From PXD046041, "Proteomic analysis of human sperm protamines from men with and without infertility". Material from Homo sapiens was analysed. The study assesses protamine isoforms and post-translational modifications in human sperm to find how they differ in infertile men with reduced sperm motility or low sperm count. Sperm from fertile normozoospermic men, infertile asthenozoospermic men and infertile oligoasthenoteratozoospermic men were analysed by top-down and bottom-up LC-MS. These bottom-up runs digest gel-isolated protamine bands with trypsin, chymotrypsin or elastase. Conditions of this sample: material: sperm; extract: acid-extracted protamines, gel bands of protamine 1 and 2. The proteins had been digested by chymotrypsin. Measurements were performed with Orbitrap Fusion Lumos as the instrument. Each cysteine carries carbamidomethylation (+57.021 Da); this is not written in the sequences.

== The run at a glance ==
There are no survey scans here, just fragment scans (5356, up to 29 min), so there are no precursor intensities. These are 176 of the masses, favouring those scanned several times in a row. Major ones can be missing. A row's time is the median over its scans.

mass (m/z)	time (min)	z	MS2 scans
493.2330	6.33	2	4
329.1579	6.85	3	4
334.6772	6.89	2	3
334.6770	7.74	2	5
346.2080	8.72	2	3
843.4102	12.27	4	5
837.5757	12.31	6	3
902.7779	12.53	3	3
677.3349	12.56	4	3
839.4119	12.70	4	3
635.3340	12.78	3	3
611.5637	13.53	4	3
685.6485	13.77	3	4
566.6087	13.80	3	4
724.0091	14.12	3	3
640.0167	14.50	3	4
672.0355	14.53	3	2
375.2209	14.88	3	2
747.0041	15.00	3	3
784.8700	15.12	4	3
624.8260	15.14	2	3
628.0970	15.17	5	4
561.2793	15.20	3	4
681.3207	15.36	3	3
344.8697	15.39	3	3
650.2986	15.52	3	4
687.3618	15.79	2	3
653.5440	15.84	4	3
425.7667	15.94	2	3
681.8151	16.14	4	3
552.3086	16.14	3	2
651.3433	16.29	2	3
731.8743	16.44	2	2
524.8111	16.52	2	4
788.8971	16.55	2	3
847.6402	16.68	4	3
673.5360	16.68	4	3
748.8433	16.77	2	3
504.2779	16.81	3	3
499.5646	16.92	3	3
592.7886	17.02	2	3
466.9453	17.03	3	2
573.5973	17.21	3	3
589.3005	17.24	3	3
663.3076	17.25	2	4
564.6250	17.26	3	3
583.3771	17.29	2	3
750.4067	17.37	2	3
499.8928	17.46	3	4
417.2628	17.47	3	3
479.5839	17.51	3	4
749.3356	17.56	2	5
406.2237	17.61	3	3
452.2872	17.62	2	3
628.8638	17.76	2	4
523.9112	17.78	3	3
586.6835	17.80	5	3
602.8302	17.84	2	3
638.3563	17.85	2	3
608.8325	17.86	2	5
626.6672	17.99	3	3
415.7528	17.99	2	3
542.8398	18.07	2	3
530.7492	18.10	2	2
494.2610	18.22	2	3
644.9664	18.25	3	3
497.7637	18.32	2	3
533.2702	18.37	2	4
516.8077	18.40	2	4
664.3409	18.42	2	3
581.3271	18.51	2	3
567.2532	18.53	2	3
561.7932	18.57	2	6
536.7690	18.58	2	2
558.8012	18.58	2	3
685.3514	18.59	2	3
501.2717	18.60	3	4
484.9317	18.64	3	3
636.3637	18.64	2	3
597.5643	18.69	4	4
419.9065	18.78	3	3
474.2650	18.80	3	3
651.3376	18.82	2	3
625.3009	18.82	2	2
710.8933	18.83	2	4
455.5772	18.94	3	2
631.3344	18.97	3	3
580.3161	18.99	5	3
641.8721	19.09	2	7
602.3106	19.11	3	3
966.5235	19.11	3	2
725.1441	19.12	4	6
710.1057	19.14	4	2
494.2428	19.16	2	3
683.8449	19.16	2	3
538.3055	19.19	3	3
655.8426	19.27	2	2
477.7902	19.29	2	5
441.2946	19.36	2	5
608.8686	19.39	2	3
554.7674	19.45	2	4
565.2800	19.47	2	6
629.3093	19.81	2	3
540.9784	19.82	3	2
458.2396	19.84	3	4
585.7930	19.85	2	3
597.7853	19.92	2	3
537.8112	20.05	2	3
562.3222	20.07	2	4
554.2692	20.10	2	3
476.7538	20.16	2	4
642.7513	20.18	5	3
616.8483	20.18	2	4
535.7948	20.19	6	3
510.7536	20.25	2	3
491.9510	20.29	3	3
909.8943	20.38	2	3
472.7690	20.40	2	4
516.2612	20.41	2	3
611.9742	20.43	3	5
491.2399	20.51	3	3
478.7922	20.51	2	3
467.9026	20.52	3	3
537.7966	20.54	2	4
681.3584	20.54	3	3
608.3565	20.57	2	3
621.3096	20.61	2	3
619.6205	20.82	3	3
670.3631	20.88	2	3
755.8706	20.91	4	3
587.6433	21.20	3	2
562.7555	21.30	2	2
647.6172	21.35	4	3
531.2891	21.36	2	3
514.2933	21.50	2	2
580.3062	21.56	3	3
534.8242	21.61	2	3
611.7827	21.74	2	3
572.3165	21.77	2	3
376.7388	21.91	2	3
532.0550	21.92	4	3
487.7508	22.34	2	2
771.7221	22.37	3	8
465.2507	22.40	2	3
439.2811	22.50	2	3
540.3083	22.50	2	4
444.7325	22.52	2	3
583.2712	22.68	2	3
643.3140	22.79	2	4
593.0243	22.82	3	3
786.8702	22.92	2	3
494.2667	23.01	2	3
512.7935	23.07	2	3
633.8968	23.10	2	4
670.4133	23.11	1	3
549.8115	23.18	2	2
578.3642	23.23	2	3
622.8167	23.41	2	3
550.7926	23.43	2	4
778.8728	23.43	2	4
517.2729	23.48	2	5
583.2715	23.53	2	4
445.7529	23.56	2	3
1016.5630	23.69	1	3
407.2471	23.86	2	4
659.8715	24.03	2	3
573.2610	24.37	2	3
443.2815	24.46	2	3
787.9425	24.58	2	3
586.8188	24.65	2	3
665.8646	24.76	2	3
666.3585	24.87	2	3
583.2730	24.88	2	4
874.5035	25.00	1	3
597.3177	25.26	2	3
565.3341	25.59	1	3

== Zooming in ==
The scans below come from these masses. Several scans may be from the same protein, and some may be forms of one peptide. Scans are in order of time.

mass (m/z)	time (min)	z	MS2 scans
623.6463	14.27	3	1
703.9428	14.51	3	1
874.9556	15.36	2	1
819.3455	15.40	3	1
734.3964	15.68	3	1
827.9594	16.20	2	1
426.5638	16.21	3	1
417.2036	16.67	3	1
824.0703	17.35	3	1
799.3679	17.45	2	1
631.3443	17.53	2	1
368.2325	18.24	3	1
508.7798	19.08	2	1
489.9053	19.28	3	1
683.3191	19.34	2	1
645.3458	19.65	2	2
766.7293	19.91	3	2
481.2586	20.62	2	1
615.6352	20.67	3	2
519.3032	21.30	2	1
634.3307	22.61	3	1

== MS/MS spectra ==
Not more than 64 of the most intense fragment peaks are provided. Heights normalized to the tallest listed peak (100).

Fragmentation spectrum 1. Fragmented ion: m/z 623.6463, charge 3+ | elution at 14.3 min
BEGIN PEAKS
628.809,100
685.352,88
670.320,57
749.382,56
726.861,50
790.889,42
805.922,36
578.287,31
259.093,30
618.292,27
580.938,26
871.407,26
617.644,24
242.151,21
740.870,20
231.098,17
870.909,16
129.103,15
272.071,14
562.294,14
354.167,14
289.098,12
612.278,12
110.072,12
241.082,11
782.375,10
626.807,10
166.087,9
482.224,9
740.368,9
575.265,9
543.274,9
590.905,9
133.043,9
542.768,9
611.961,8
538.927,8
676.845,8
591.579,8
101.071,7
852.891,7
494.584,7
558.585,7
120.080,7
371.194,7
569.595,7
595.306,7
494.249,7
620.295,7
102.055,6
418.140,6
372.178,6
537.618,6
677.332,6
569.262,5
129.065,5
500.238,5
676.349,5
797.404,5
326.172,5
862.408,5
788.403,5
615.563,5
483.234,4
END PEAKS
Peptide candidates:
* EELQITAGRHGDSVRNS: confident
Source protein: Keratin, type II cytoskeletal 1 (KRT1, P04264) (or a close relative), a common contaminant
Peak assignments: y5 at 562.294, y6 at 677.332, y8 at 871.407, y10++ at 542.768, y11++ at 578.287, y12++ at 628.809, y13++ at 685.352, y14++ at 749.382, y15++ at 805.922, y15+++ at 537.618, b2 at 259.093, b3 at 372.178, b4 at 500.238, y12-NH3++ at 620.295, y13-H2O++ at 676.349, y13-NH3++ at 676.845, y14-H2O++ at 740.368, y14-NH3++ at 740.870, y15-NH3++ at 797.404, b2-H2O at 241.082, b3-H2O at 354.167, b4-H2O at 482.224, b5-H2O at 595.306, a1 at 102.055, a2 at 231.098, p-H2O+++ at 617.644, int. AG at 129.065, int. LQ at 242.151, int. ELQ at 371.194, immonium Q at 101.071, immonium H at 110.072, y10++ 13C at 543.274

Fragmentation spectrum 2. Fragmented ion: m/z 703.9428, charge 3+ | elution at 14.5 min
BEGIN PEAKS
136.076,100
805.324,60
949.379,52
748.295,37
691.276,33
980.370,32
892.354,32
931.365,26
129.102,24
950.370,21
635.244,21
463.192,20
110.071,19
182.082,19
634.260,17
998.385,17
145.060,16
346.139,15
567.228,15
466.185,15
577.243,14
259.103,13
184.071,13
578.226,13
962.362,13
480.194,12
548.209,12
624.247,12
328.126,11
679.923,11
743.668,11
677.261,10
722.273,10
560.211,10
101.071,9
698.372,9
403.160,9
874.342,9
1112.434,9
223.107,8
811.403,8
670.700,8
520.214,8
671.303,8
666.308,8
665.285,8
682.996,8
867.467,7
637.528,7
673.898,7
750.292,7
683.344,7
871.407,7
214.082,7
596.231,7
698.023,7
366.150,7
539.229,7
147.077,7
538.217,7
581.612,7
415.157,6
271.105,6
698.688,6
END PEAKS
Peptide candidates:
* GSGGSSYGSGGGSYGSGGGGGGHGSY: confident
Source protein: Keratin, type II cytoskeletal 1 (KRT1, P04264) (or a close relative), a common contaminant
Peak assignments: y1 at 182.082, y4 at 463.192, y5 at 520.214, y6 at 577.243, y7 at 634.260, y8 at 691.276, y9 at 748.295, y10 at 805.324, y10++ at 403.160, y11 at 892.354, y12 at 949.379, y13 at 1112.434, b2 at 145.060, b4 at 259.103, b5 at 346.139, b7 at 596.231, b13 at 998.385, y11-H2O at 874.342, y12-H2O at 931.365, y12-H2O++ at 466.185, b3-H2O at 184.071, b5-H2O at 328.126, b6-H2O at 415.157, b7-H2O at 578.226, b8-H2O at 635.244, b9-H2O at 722.273, b13-H2O at 980.370, immonium H at 110.071, immonium Y at 136.076

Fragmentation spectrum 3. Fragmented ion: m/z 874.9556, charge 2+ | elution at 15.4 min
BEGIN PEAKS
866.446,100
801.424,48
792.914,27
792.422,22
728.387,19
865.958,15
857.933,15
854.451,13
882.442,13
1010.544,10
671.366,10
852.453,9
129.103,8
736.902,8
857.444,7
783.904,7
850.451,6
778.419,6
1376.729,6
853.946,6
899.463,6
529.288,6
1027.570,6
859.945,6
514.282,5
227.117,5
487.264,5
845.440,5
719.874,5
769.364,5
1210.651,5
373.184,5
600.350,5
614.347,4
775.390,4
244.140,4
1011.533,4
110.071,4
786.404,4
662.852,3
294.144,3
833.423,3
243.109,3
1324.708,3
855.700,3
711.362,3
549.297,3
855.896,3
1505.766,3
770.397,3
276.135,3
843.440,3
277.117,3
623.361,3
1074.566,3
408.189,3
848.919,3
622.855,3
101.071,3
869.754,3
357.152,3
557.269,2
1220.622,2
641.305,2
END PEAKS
Peptide candidates:
* SREREQIKSLNNQF: confident
Source protein: Keratin, type II cytoskeletal 1 (KRT1, P04264) (or a close relative), a common contaminant
Peak assignments: y2 at 294.144, y3 at 408.189, y7 at 850.451, y10 at 1220.622, y11 at 1376.729, y12 at 1505.766, b2 at 244.140, b3 at 373.184, b4 at 529.288, b7 at 899.463, b8 at 1027.570, b8++ at 514.282, b10++ at 614.347, b11++ at 671.366, b12++ at 728.387, b13++ at 792.422, y2-H2O at 276.135, y2-NH3 at 277.117, y7-NH3 at 833.423, y9-NH3 at 1074.566, b2-NH3 at 227.117, b5-NH3 at 641.305, b6-NH3 at 769.364, b7-NH3 at 882.442, b8-NH3 at 1010.544, b9-NH3++ at 549.297, b10-NH3 at 1210.651, b11-NH3 at 1324.708, b11-NH3++ at 662.852, b12-NH3++ at 719.874, b13-NH3++ at 783.904, p-H2O++ at 865.958, p-NH3++ at 866.446, int. NQ at 243.109, int. NNQ at 357.152, immonium Q at 101.071

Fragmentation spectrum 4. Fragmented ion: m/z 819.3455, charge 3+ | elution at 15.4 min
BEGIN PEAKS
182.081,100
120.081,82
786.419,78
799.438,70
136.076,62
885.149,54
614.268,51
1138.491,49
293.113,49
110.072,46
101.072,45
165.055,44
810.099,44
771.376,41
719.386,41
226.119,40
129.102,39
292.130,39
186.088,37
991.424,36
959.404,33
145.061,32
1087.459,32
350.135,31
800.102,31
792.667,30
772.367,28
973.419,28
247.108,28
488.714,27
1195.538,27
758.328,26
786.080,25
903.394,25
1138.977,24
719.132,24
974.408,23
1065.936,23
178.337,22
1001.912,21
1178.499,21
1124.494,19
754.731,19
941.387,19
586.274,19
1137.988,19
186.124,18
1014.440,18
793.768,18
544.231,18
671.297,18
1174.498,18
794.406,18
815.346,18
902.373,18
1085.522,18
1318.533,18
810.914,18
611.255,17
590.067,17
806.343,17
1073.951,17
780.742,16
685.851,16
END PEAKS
Peptide candidates:
* SGFGQHGSGSGQSSGFGQHGTGSGQY: confident
Source protein: Filaggrin-2 (FLG2, Q5D862), a common contaminant
Peak assignments: y1 at 182.081, y8 at 806.343, y10 at 991.424, y11 at 1138.491, b2 at 145.061, b3 at 292.130, b6 at 614.268, b7 at 671.297, b8 at 758.328, b9 at 815.346, b10 at 902.373, b11 at 959.404, b12 at 1087.459, b12++ at 544.231, b13 at 1174.498, b15 at 1318.533, b21++ at 973.419, b22++ at 1001.912, b24++ at 1073.951, b25++ at 1137.988, y2-NH3 at 293.113, y3-NH3 at 350.135, y10-NH3 at 974.408, y12-NH3 at 1178.499, b11-H2O at 941.387, a6 at 586.274, int. GQ at 186.088, immonium Q at 101.072, immonium H at 110.072, immonium F at 120.081, immonium Y at 136.076

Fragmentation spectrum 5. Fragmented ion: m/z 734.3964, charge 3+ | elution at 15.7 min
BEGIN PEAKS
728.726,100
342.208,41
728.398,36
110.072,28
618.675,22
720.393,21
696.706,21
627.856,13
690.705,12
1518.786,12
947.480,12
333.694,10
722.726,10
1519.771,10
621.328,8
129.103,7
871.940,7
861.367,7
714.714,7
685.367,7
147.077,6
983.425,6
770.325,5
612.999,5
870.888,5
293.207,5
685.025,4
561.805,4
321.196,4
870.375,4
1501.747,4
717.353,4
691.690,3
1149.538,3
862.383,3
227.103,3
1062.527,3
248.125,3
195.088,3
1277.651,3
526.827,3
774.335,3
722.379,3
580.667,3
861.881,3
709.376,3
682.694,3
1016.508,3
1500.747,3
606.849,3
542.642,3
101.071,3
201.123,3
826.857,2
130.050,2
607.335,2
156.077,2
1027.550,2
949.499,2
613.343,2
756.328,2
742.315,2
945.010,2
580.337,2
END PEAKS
Peptide candidates:
* RRRVDQLKSDQSRLDSEL: fairly confident
Source protein: Keratin, type II cytoskeletal 1 (KRT1, P04264) (or a close relative), a common contaminant
Peak assignments: y8 at 947.480, y9 at 1062.527, y10 at 1149.538, y11 at 1277.651, y13 at 1518.786, b5++ at 342.208, b8++ at 526.827, b10++ at 627.856, y13-H2O at 1500.747, y13-NH3 at 1501.747, b5-NH3++ at 333.694, p-H2O+++ at 728.398, p-NH3+++ at 728.726, immonium Q at 101.071

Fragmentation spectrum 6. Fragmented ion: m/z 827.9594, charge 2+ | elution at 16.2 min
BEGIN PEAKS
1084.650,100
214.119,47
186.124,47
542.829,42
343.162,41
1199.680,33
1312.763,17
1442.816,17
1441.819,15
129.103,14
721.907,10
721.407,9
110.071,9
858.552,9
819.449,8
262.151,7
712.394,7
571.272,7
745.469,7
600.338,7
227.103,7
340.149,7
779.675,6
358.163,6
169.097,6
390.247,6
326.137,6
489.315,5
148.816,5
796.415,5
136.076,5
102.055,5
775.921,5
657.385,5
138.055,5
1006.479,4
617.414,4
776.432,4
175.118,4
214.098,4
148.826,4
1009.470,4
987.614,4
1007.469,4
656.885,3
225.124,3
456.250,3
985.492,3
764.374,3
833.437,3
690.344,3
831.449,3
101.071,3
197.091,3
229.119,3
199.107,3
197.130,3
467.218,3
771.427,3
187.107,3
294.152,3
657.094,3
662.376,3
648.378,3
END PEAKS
Peptide candidates:
* NVEIDPEIQKVKSR: confident
Source protein: Keratin, type II cytoskeletal 1 (KRT1, P04264) (or a close relative), a common contaminant
Peak assignments: y1 at 175.118, y2 at 262.151, y3 at 390.247, y4 at 489.315, y5 at 617.414, y6 at 745.469, y7 at 858.552, y9 at 1084.650, y9++ at 542.829, y10 at 1199.680, y10++ at 600.338, y11 at 1312.763, y11++ at 656.885, y12 at 1441.819, y12++ at 721.407, b2 at 214.119, b3 at 343.162, b4 at 456.250, b5 at 571.272, y11-NH3++ at 648.378, y12-H2O++ at 712.394, b2-NH3 at 197.091, b3-NH3 at 326.137, a2 at 186.124, p-NH3++ at 819.449, int. PE-CO at 199.107, int. PE at 227.103, int. VE at 229.119, int. EID-H2O at 340.149, int. EID at 358.163, immonium Q at 101.071, immonium E at 102.055, y11++ 13C at 657.385, y12++ 13C at 721.907, y12 13C at 1442.816

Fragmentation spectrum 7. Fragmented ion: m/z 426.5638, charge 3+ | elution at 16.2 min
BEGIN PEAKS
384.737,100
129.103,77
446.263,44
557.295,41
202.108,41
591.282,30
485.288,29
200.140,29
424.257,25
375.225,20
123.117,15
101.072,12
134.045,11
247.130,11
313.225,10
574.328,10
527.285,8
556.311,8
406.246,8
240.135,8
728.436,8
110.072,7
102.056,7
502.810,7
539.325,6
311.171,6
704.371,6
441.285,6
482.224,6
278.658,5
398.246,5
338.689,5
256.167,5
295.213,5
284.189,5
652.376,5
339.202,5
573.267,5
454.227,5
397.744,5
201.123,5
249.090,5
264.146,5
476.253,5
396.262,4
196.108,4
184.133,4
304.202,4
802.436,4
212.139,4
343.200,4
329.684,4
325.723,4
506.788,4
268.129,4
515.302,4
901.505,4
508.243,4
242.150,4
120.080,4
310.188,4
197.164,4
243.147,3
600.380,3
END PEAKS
Peptide candidates:
* M[Oxidation]TKVDLQAKLD: confident
Source protein: Keratin, type II cytoskeletal 1 (KRT1, P04264) (or a close relative), a common contaminant
Peak assignments: y1 at 134.045, y2 at 247.130, y3 at 375.225, y4 at 446.263, y5 at 574.328, y7 at 802.436, y8 at 901.505, y9++ at 515.302, b2 at 249.090, b4 at 476.253, b5 at 591.282, b6 at 704.371, y5-H2O at 556.311, y5-NH3 at 557.295, y5-H2O++ at 278.658, y9-NH3++ at 506.788, b5-CH4SO at 527.285, b5-H2O at 573.267, int. AKL at 313.225, int. KVD at 343.200, int. LQAK at 441.285, immonium Q at 101.072

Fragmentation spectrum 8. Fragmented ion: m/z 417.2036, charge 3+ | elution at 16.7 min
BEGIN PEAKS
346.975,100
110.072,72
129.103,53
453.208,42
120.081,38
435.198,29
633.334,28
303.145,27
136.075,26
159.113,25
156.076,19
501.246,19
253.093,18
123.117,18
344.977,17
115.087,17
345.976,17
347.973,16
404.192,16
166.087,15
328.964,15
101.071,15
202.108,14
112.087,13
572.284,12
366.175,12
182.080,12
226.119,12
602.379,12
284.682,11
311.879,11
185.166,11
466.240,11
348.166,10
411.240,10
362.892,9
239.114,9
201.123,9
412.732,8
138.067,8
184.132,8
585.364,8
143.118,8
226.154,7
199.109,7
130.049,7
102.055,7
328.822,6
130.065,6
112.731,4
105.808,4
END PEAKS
Peptide candidates:
* HDISPQAPTHF: confident
Source protein: Adenosine 5'-monophosphoramidase HINT1 (HINT1, P49773)
Peak assignments: y1 at 166.087, y2 at 303.145, y3 at 404.192, y4 at 501.246, y5 at 572.284, b2 at 253.093, b3 at 366.175, b4 at 453.208, b3-H2O at 348.166, b4-H2O at 435.198, immonium Q at 101.071, immonium H at 110.072, immonium F at 120.081

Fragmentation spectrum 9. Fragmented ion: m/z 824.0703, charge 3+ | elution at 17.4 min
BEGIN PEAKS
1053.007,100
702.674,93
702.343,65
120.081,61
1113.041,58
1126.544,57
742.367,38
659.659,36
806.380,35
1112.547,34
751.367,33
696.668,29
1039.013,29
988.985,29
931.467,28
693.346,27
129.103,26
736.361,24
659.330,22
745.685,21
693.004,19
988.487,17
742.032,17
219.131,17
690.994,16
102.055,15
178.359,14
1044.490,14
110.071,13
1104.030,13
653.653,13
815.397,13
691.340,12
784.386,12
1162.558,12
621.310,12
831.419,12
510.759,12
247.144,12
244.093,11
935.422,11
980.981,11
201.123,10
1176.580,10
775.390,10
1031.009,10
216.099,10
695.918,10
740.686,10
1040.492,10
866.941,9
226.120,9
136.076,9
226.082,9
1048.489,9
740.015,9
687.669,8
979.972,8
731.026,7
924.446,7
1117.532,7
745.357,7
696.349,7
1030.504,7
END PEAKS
Peptide candidates:
* RNKYEDEINKRTNAENEFVT: confident
Source protein: Keratin, type II cytoskeletal 1 (KRT1, P04264) (or a close relative), a common contaminant
Peak assignments: y2 at 219.131, b5 at 691.340, b6 at 806.380, b7 at 935.422, b8 at 1048.489, b9 at 1162.558, b13++ at 831.419, b14++ at 866.941, b15++ at 931.467, b16++ at 988.487, b17++ at 1053.007, b18++ at 1126.544, y1-H2O at 102.055, y2-H2O at 201.123, b8-H2O at 1030.504, b16-NH3++ at 979.972, b17-NH3++ at 1044.490, b18-H2O++ at 1117.532, immonium F at 120.081, immonium Y at 136.076, b16++ 13C at 988.985

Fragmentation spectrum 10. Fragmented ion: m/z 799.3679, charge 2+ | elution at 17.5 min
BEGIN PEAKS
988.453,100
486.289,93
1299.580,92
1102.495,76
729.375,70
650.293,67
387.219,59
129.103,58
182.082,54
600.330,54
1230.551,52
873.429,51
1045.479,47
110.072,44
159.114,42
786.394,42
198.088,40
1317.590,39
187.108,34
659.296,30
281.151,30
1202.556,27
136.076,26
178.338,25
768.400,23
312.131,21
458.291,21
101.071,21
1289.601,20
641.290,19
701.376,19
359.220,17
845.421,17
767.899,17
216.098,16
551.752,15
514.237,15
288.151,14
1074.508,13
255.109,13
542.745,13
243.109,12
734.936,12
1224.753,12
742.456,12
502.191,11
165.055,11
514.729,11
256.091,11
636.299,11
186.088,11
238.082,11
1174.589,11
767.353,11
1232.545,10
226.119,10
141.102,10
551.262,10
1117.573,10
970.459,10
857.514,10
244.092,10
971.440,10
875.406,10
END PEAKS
Peptide candidates:
* RMVVNEGSDGGQSVY: confident
Source protein: Adenosine 5'-monophosphoramidase HINT1 (HINT1, P49773)
Peak assignments: y1 at 182.082, y2 at 281.151, b2 at 288.151, b3 at 387.219, b4 at 486.289, b5 at 600.330, b6 at 729.375, b7 at 786.394, b8 at 873.429, b9 at 988.453, b10 at 1045.479, b11 at 1102.495, b11++ at 551.752, b12 at 1230.551, b13 at 1317.590, b13++ at 659.296, b10-H2O++ at 514.237, b10-NH3++ at 514.729, b11-H2O++ at 542.745, b13-H2O at 1299.580, b13-H2O++ at 650.293, a3 at 359.220, a4 at 458.291, a6 at 701.376, a11 at 1074.508, a12 at 1202.556, a13 at 1289.601, int. SV-CO at 159.114, int. GQ at 186.088, int. SV at 187.108, int. QS-H2O at 198.088, int. QS at 216.098, int. GGQ at 243.109, int. NE at 244.092, immonium Q at 101.071, immonium Y at 136.076

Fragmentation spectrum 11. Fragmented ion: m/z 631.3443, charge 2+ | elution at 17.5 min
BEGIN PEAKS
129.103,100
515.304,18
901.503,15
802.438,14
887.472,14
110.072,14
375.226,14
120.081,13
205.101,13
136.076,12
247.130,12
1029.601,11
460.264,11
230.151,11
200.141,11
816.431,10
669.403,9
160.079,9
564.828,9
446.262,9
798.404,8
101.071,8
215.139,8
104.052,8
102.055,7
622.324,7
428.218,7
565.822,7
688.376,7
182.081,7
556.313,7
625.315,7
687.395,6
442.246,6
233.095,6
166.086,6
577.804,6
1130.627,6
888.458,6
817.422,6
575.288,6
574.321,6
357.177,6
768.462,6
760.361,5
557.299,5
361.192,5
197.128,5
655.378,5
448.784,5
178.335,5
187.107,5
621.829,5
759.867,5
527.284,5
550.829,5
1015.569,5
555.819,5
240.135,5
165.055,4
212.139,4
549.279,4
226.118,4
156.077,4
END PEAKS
Compared with scan 7, the neutral mass is about 16.00 Da lighter. Recurring here: that scan's y2, y3, y4, y5, y7, y8 and y9++. Shifted by that mass: that scan's b2 to 233.095, b4 to 460.264, b5 to 575.288, b6 to 688.376.
Peptide candidates:
* MTKVDLQAKLD: confident
Source protein: Keratin, type II cytoskeletal 1 (KRT1, P04264) (or a close relative), a common contaminant
Peak assignments: y2 at 247.130, y3 at 375.226, y4 at 446.262, y5 at 574.321, y7 at 802.438, y8 at 901.503, y9 at 1029.601, y9++ at 515.304, y10++ at 565.822, b2 at 233.095, b3 at 361.192, b4 at 460.264, b5 at 575.288, b6 at 688.376, b7 at 816.431, b8 at 887.472, b9 at 1015.569, b10++ at 564.828, y5-H2O at 556.313, y5-NH3 at 557.299, y6-H2O at 669.403, b4-H2O at 442.246, b10-H2O++ at 555.819, a2 at 205.101, int. AK at 200.141, int. TK-H2O at 212.139, int. TK at 230.151, int. DLQ at 357.177, int. DLQA at 428.218, immonium Q at 101.071, immonium M at 104.052

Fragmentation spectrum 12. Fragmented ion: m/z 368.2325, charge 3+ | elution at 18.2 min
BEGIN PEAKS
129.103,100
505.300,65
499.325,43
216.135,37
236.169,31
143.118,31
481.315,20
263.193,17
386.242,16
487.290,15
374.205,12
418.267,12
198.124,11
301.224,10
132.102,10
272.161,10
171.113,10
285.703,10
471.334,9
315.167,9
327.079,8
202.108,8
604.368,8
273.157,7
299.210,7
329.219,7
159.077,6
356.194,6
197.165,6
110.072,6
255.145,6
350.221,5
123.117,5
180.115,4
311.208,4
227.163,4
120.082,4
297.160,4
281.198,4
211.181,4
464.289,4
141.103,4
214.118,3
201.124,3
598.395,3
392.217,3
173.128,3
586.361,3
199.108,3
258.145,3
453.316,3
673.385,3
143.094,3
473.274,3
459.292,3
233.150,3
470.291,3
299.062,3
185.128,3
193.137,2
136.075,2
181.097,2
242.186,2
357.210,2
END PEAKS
Peptide candidates:
* GLKSLVSKGTL: tentative
* GIKSLVSKGTL: tentative
Source protein: Histone H1.2 (H1-2, P16403) (or a close relative)
Peak assignments under the best match: y1 at 132.102, y2 at 233.150, y4 at 418.267, y5 at 505.300, y6 at 604.368, b2 at 171.113, b3 at 299.210, b4 at 386.242, b5 at 499.325, b6 at 598.395, y3-H2O at 272.161, y4-NH3++ at 201.124, y5-H2O at 487.290, y6-H2O at 586.361, y7-H2O++ at 350.221, b3-H2O at 281.198, b3-H2O++ at 141.103, b5-H2O at 481.315, a2 at 143.118, a5 at 471.334, int. GT at 159.077, int. KS-H2O at 198.124, int. KS at 216.135, int. LK at 242.186, int. SKG-H2O at 255.145, int. SKG at 273.157, int. LKS-H2O at 311.208, int. LKS at 329.219, int. SKGT at 374.205

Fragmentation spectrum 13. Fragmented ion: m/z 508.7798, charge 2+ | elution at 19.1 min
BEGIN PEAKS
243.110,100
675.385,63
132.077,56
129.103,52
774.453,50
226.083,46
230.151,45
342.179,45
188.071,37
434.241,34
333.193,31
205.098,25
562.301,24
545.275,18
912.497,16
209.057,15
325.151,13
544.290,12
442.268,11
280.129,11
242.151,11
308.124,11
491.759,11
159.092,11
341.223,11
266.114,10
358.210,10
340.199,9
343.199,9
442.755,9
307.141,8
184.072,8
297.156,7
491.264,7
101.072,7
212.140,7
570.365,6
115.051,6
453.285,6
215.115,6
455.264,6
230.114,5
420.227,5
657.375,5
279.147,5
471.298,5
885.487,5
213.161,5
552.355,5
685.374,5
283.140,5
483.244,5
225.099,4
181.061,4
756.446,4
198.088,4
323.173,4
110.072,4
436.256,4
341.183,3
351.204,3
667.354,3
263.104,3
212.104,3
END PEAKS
Peptide candidates:
* NQVLQTKW: confident
Source protein: Keratin, type II cytoskeletal 1 (KRT1, P04264) (or a close relative), a common contaminant
Peak assignments: y1 at 205.098, y2 at 333.193, y3 at 434.241, y4 at 562.301, y5 at 675.385, y6 at 774.453, b2 at 243.110, b3 at 342.179, b4 at 455.264, y4-H2O at 544.290, y4-NH3 at 545.275, y5-H2O at 657.375, y6-H2O at 756.446, y7-NH3 at 885.487, y7-H2O++ at 442.755, b2-H2O at 225.099, b2-NH3 at 226.083, b3-NH3 at 325.151, a2 at 215.115, int. QT-H2O at 212.104, int. TK-H2O at 212.140, int. VL at 213.161, int. QT at 230.114, int. TK at 230.151, int. LQ at 242.151, int. QTK-H2O at 340.199, int. LQT at 343.199, int. QTK at 358.210, int. VLQT at 442.268, int. LQTK at 471.298, immonium Q at 101.072, immonium W at 159.092

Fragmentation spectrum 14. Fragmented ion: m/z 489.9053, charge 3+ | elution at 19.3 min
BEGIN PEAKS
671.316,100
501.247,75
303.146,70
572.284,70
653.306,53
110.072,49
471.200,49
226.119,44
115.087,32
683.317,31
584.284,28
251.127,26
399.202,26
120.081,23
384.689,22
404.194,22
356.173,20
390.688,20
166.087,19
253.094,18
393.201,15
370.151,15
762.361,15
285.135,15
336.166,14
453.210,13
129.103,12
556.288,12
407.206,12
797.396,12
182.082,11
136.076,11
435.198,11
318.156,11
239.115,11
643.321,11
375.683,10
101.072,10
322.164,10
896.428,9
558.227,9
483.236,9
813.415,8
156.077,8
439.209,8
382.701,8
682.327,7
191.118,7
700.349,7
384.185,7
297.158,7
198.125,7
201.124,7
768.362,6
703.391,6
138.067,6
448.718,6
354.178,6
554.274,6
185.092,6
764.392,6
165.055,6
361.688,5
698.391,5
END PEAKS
Compared with scan 8, this peptide measures about 218.11 Da heavier. Recurring here: that scan's y1, y2, y3, y4 and y5. Moved by the same mass: that scan's b2 to 471.200 (b4 here), b3 to 584.284 (b5 here), b4 to 671.316 (b6 here).
Peptide candidates:
* AFHDISPQAPTHF: confident
Source protein: Adenosine 5'-monophosphoramidase HINT1 (HINT1, P49773)
Peak assignments: y1 at 166.087, y2 at 303.146, y3 at 404.194, y4 at 501.247, y4++ at 251.127, y5 at 572.284, y6 at 700.349, y7 at 797.396, y7++ at 399.202, b3 at 356.173, b4 at 471.200, b5 at 584.284, b6 at 671.316, b7 at 768.362, b7++ at 384.689, b8 at 896.428, b8++ at 448.718, y2-H2O at 285.135, y4-H2O at 483.236, y5-H2O at 554.274, y6-H2O at 682.327, y6-NH3 at 683.317, y7-NH3++ at 390.688, b6-H2O at 653.306, b7-H2O++ at 375.683, a2 at 191.118, a5 at 556.288, a6 at 643.321, int. SP at 185.092, int. PQ-CO at 198.125, int. IS at 201.124, int. PQ at 226.119, int. TH at 239.115, int. HD at 253.094, int. PQA at 297.158, int. PTH-H2O at 318.156, int. PTH at 336.166, int. APTH at 407.206, int. HDIS at 453.210, immonium Q at 101.072, immonium H at 110.072, immonium F at 120.081

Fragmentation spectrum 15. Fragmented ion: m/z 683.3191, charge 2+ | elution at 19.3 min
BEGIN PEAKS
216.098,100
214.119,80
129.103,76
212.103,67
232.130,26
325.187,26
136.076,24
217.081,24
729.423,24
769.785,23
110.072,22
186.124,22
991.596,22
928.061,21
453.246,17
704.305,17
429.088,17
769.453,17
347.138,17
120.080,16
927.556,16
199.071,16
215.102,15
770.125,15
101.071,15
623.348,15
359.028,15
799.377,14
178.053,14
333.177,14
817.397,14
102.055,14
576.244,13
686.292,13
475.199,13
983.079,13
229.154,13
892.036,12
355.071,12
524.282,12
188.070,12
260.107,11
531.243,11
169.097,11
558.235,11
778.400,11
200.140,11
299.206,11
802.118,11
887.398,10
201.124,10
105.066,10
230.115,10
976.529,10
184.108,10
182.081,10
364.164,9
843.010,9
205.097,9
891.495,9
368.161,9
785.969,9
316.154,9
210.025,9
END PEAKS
Peptide candidates:
* SQMQTQISETNV: confident
Source protein: Keratin, type II cytoskeletal 1 (KRT1, P04264) (or a close relative), a common contaminant
Peak assignments: y2 at 232.130, y3 at 333.177, b2 at 216.098, b3 at 347.138, b4 at 475.199, b5 at 576.244, b6 at 704.305, b7 at 817.397, y2-H2O at 214.119, y2-NH3 at 215.102, y3-NH3 at 316.154, y5-H2O at 531.243, b2-NH3 at 199.071, b5-H2O at 558.235, b6-H2O at 686.292, b7-H2O at 799.377, b8-NH3 at 887.398, immonium Q at 101.071, immonium E at 102.055

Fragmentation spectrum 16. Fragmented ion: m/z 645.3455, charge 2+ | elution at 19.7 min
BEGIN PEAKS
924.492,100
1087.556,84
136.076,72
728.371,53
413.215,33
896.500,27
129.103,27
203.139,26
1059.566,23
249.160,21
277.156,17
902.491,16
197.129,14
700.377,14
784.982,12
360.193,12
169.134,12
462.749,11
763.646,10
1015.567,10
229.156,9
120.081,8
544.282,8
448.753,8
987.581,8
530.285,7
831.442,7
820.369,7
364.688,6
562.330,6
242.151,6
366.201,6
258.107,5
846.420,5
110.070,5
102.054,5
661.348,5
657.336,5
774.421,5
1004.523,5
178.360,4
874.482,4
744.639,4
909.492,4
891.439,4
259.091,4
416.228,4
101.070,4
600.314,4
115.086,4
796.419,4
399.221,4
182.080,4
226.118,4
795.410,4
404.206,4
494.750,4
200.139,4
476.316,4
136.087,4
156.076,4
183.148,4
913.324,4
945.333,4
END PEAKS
Peptide candidates:
* SERVGAGAPVYLA: confident
Source protein: Histone H2A type 1-D (H2AC7, P20671) (or a close relative)
Peak assignments: y2 at 203.139, y3 at 366.201, y5 at 562.330, b6 at 600.314, b7 at 657.336, b8 at 728.371, b8++ at 364.688, b9++ at 413.215, b10 at 924.492, b10++ at 462.749, b11 at 1087.556, b11++ at 544.282, b9-H2O++ at 404.206, a8 at 700.377, a10 at 896.500, a11 at 1059.566, int. PV-CO at 169.134, int. PV at 197.129, int. GAP at 226.118, int. YL-CO at 249.160, int. YL at 277.156, int. PVY at 360.193, immonium E at 102.054, immonium Y at 136.076

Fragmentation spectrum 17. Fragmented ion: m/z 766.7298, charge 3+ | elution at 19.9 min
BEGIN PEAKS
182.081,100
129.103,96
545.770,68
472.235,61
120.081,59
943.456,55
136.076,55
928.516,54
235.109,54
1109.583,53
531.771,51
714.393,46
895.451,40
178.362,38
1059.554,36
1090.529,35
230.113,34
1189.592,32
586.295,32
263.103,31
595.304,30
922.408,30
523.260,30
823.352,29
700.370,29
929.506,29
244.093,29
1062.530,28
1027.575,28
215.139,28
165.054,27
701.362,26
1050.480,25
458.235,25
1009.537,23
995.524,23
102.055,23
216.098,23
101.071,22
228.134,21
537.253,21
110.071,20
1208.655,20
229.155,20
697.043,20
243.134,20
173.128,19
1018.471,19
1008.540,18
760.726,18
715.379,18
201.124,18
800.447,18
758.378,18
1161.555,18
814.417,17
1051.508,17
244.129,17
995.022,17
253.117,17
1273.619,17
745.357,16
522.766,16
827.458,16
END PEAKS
Peptide candidates:
* KRTNAENEFVTIKKDVDGAY: confident
Source protein: Keratin, type II cytoskeletal 1 (KRT1, P04264) (or a close relative), a common contaminant
Peak assignments: y1 at 182.081, y2 at 253.117, y8 at 895.451, y9 at 1008.540, y10 at 1109.583, y11 at 1208.655, b6 at 700.370, b7 at 814.417, b8 at 943.456, b8++ at 472.235, b9 at 1090.529, b9++ at 545.770, b10 at 1189.592, b10++ at 595.304, b17++ at 995.022, y2-H2O at 235.109, b9-NH3++ at 537.253, b10-H2O++ at 586.295, b11-NH3 at 1273.619, b16-H2O++ at 928.516, a9 at 1062.530, p-H2O+++ at 760.726, int. VT-CO at 173.128, int. VT at 201.124, int. TI at 215.139, int. TN at 216.098, int. EN at 244.093, int. KD at 244.129, immonium E at 102.055, immonium F at 120.081, immonium Y at 136.076, b17++ 13C at 995.524, y9 13C at 1009.537

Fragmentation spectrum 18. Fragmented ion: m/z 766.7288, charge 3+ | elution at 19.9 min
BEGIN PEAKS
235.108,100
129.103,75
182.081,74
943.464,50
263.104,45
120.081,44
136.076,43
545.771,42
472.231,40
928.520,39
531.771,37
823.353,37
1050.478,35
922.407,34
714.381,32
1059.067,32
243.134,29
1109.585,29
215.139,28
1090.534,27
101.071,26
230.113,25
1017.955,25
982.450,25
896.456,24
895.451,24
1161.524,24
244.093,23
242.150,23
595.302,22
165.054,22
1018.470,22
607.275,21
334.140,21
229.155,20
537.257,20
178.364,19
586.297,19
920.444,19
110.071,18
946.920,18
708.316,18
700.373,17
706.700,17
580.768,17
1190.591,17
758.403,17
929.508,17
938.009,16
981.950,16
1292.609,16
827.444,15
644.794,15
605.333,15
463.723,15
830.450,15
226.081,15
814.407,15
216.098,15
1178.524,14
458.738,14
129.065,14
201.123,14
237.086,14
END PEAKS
The same precursor as scan 17 and at about the same time. The peaks in common include that scan's b8, b8++, b9, b9++, b10++, y1, y8 and y10.
Peptide candidates:
* KRTNAENEFVTIKKDVDGAY: fairly confident
Source protein: Keratin, type II cytoskeletal 1 (KRT1, P04264) (or a close relative), a common contaminant
Peak assignments: y1 at 182.081, y8 at 895.451, y10 at 1109.585, b6 at 700.373, b7 at 814.407, b8 at 943.464, b8++ at 472.231, b9 at 1090.534, b9++ at 545.771, b10++ at 595.302, b14++ at 830.450, b19++ at 1059.067, y2-H2O at 235.108, b8-NH3++ at 463.723, b9-NH3++ at 537.257, b10-H2O++ at 586.297, b16-H2O++ at 928.520, int. DGA at 244.093, immonium F at 120.081, immonium Y at 136.076, y8 13C at 896.456

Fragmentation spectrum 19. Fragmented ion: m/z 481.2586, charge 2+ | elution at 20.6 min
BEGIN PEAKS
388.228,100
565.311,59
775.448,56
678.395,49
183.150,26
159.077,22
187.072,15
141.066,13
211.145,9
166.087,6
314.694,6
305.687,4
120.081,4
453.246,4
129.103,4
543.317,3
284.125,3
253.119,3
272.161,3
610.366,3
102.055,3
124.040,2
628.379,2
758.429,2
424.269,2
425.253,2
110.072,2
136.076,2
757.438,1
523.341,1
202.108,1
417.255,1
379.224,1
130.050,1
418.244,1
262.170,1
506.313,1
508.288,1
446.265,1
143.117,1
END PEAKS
Peptide candidates:
* GEPLGRVSF: confident
Source protein: Peptidyl-prolyl cis-trans isomerase A (PPIA, P62937)
Peak assignments: y1 at 166.087, y2 at 253.119, y4 at 508.288, y5 at 565.311, y6 at 678.395, y7 at 775.448, y7++ at 388.228, b2 at 187.072, b3 at 284.125, y7-H2O at 757.438, y7-NH3 at 758.429, y7-H2O++ at 379.224, a2 at 159.077, int. PL-CO at 183.150, int. PL at 211.145, int. PLGR at 424.269, int. PLGRVS at 610.366, immonium E at 102.055, immonium F at 120.081

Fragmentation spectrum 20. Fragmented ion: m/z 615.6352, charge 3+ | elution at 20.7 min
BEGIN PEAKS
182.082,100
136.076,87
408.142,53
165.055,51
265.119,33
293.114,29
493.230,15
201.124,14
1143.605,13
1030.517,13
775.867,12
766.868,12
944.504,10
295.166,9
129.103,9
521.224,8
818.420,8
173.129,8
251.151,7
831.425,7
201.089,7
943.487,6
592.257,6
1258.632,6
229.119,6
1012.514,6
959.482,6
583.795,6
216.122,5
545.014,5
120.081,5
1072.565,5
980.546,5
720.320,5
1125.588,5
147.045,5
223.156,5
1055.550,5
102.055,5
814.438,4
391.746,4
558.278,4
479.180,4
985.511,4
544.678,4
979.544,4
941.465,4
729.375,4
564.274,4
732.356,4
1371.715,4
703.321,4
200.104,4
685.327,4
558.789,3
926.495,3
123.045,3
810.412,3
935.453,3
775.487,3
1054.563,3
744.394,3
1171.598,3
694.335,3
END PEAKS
Peptide candidates:
* YEDIAQKSKAEAESLY: confident
Source protein: Keratin, type II cytoskeletal 1 (KRT1, P04264) (or a close relative), a common contaminant
Peak assignments: y1 at 182.082, y2 at 295.166, y10 at 1125.588, b2 at 293.114, b3 at 408.142, b4 at 521.224, b5 at 592.257, b6 at 720.320, b8 at 935.453, b13++ at 732.356, b14++ at 775.867, y4-H2O at 493.230, y5-H2O at 564.274, b10-H2O++ at 558.789, b14-H2O++ at 766.868, a2 at 265.119, int. SL-CO at 173.129, int. AQ at 200.104, int. AE at 201.089, int. SL at 201.124, int. DI at 229.119, immonium E at 102.055, immonium Y at 136.076

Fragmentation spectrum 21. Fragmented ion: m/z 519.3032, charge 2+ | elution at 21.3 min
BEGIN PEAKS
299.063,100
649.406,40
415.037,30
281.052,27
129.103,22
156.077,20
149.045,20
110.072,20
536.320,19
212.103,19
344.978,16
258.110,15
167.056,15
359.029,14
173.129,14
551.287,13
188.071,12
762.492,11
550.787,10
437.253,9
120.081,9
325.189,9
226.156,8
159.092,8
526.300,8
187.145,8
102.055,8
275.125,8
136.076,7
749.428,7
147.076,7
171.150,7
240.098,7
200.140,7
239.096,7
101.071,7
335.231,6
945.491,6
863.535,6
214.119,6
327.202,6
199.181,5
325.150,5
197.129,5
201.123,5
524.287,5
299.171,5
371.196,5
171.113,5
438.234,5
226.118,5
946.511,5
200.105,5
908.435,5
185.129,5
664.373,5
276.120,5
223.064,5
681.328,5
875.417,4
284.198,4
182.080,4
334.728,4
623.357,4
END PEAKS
Peptide candidates:
* SSTILVVRY: confident
Source protein: Sperm protein associated with the nucleus on the X chromosome B1 (SPANXB1, Q9NS25) (or a close relative)
Peak assignments: y1 at 182.080, y3 at 437.253, y4 at 536.320, y5 at 649.406, y6 at 762.492, y7 at 863.535, b3 at 276.120, b3-H2O at 258.110, b4-H2O at 371.196, a2 at 147.076, immonium Y at 136.076

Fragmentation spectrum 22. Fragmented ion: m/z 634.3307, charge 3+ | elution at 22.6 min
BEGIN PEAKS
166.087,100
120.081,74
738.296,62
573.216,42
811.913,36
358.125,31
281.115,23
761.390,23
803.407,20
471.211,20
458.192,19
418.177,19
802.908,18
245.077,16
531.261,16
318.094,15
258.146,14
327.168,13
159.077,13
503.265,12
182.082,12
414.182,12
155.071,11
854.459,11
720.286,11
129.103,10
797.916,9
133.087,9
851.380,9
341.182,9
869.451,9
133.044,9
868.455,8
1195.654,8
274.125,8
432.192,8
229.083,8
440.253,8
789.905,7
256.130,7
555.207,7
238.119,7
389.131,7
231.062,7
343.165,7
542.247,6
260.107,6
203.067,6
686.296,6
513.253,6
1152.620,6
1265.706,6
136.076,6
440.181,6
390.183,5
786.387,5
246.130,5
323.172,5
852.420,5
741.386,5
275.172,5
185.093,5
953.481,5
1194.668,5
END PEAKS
Peptide candidates:
* [Acetyl]-ADEIAKAQVARPGGDTIF: confident
Source protein: Adenosine 5'-monophosphoramidase HINT1 (HINT1, P49773)
Peak assignments: y1 at 166.087, b2 at 229.083, b3 at 358.125, b4 at 471.211, b5 at 542.247, b7 at 741.386, b11 at 1195.654, b15++ at 761.390, b16++ at 811.913, b17++ at 868.455, b8-NH3 at 852.420, b16-H2O++ at 802.908, b16-NH3++ at 803.407, int. DE at 245.077, immonium F at 120.081

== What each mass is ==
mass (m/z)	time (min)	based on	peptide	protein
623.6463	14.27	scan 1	EELQITAGRHGDSVRNS	KRT1 (or a close relative), a contaminant
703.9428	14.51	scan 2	GSGGSSYGSGGGSYGSGGGGGGHGSY	KRT1 (or a close relative), a contaminant
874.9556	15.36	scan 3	SREREQIKSLNNQF	KRT1 (or a close relative), a contaminant
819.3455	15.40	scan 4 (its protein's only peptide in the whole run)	SGFGQHGSGSGQSSGFGQHGTGSGQY	FLG2, a contaminant (rests on one peptide)
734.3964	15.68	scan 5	RRRVDQLKSDQSRLDSEL	KRT1 (or a close relative), a contaminant
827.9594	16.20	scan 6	NVEIDPEIQKVKSR	KRT1 (or a close relative), a contaminant
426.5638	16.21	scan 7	M[Oxidation]TKVDLQAKLD	KRT1 (or a close relative), a contaminant
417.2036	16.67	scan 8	HDISPQAPTHF	HINT1
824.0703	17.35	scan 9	RNKYEDEINKRTNAENEFVT	KRT1 (or a close relative), a contaminant
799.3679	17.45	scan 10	RMVVNEGSDGGQSVY	HINT1
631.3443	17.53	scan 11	MTKVDLQAKLD	KRT1 (or a close relative), a contaminant
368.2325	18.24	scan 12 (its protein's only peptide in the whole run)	GLKSLVSKGTL (I or L uncertain)	H1-2 (or a close relative) (rests on one peptide)
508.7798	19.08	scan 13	NQVLQTKW	KRT1 (or a close relative), a contaminant
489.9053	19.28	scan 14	AFHDISPQAPTHF	HINT1
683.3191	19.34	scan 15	SQMQTQISETNV	KRT1 (or a close relative), a contaminant
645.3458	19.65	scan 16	SERVGAGAPVYLA	H2AC7 (or a close relative)
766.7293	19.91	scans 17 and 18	KRTNAENEFVTIKKDVDGAY	KRT1 (or a close relative), a contaminant
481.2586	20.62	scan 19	GEPLGRVSF	PPIA
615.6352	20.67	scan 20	YEDIAQKSKAEAESLY	KRT1 (or a close relative), a contaminant
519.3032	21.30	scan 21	SSTILVVRY	SPANXB1 (or a close relative)
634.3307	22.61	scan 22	[Acetyl]-ADEIAKAQVARPGGDTIF	HINT1

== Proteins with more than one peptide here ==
- Scans 1, 2, 3, 5, 6, 7, 9, 11, 13, 15, 17, 18 and 20: 11 peptides of Keratin, type II cytoskeletal 1 (KRT1, P04264), a common contaminant. These scans cover residues 166-191, 205-212, 239-256, 267-306, 324-335, 358-373, 378-394 and 553-578 of its 644 residues. 1 of the peptides could also come from a close relative.
- Scans 8, 10, 14 and 22: 4 peptides of Adenosine 5'-monophosphoramidase HINT1 (HINT1, P49773). These scans cover residues 2-19, 40-52 and 95-109 of its 126 residues.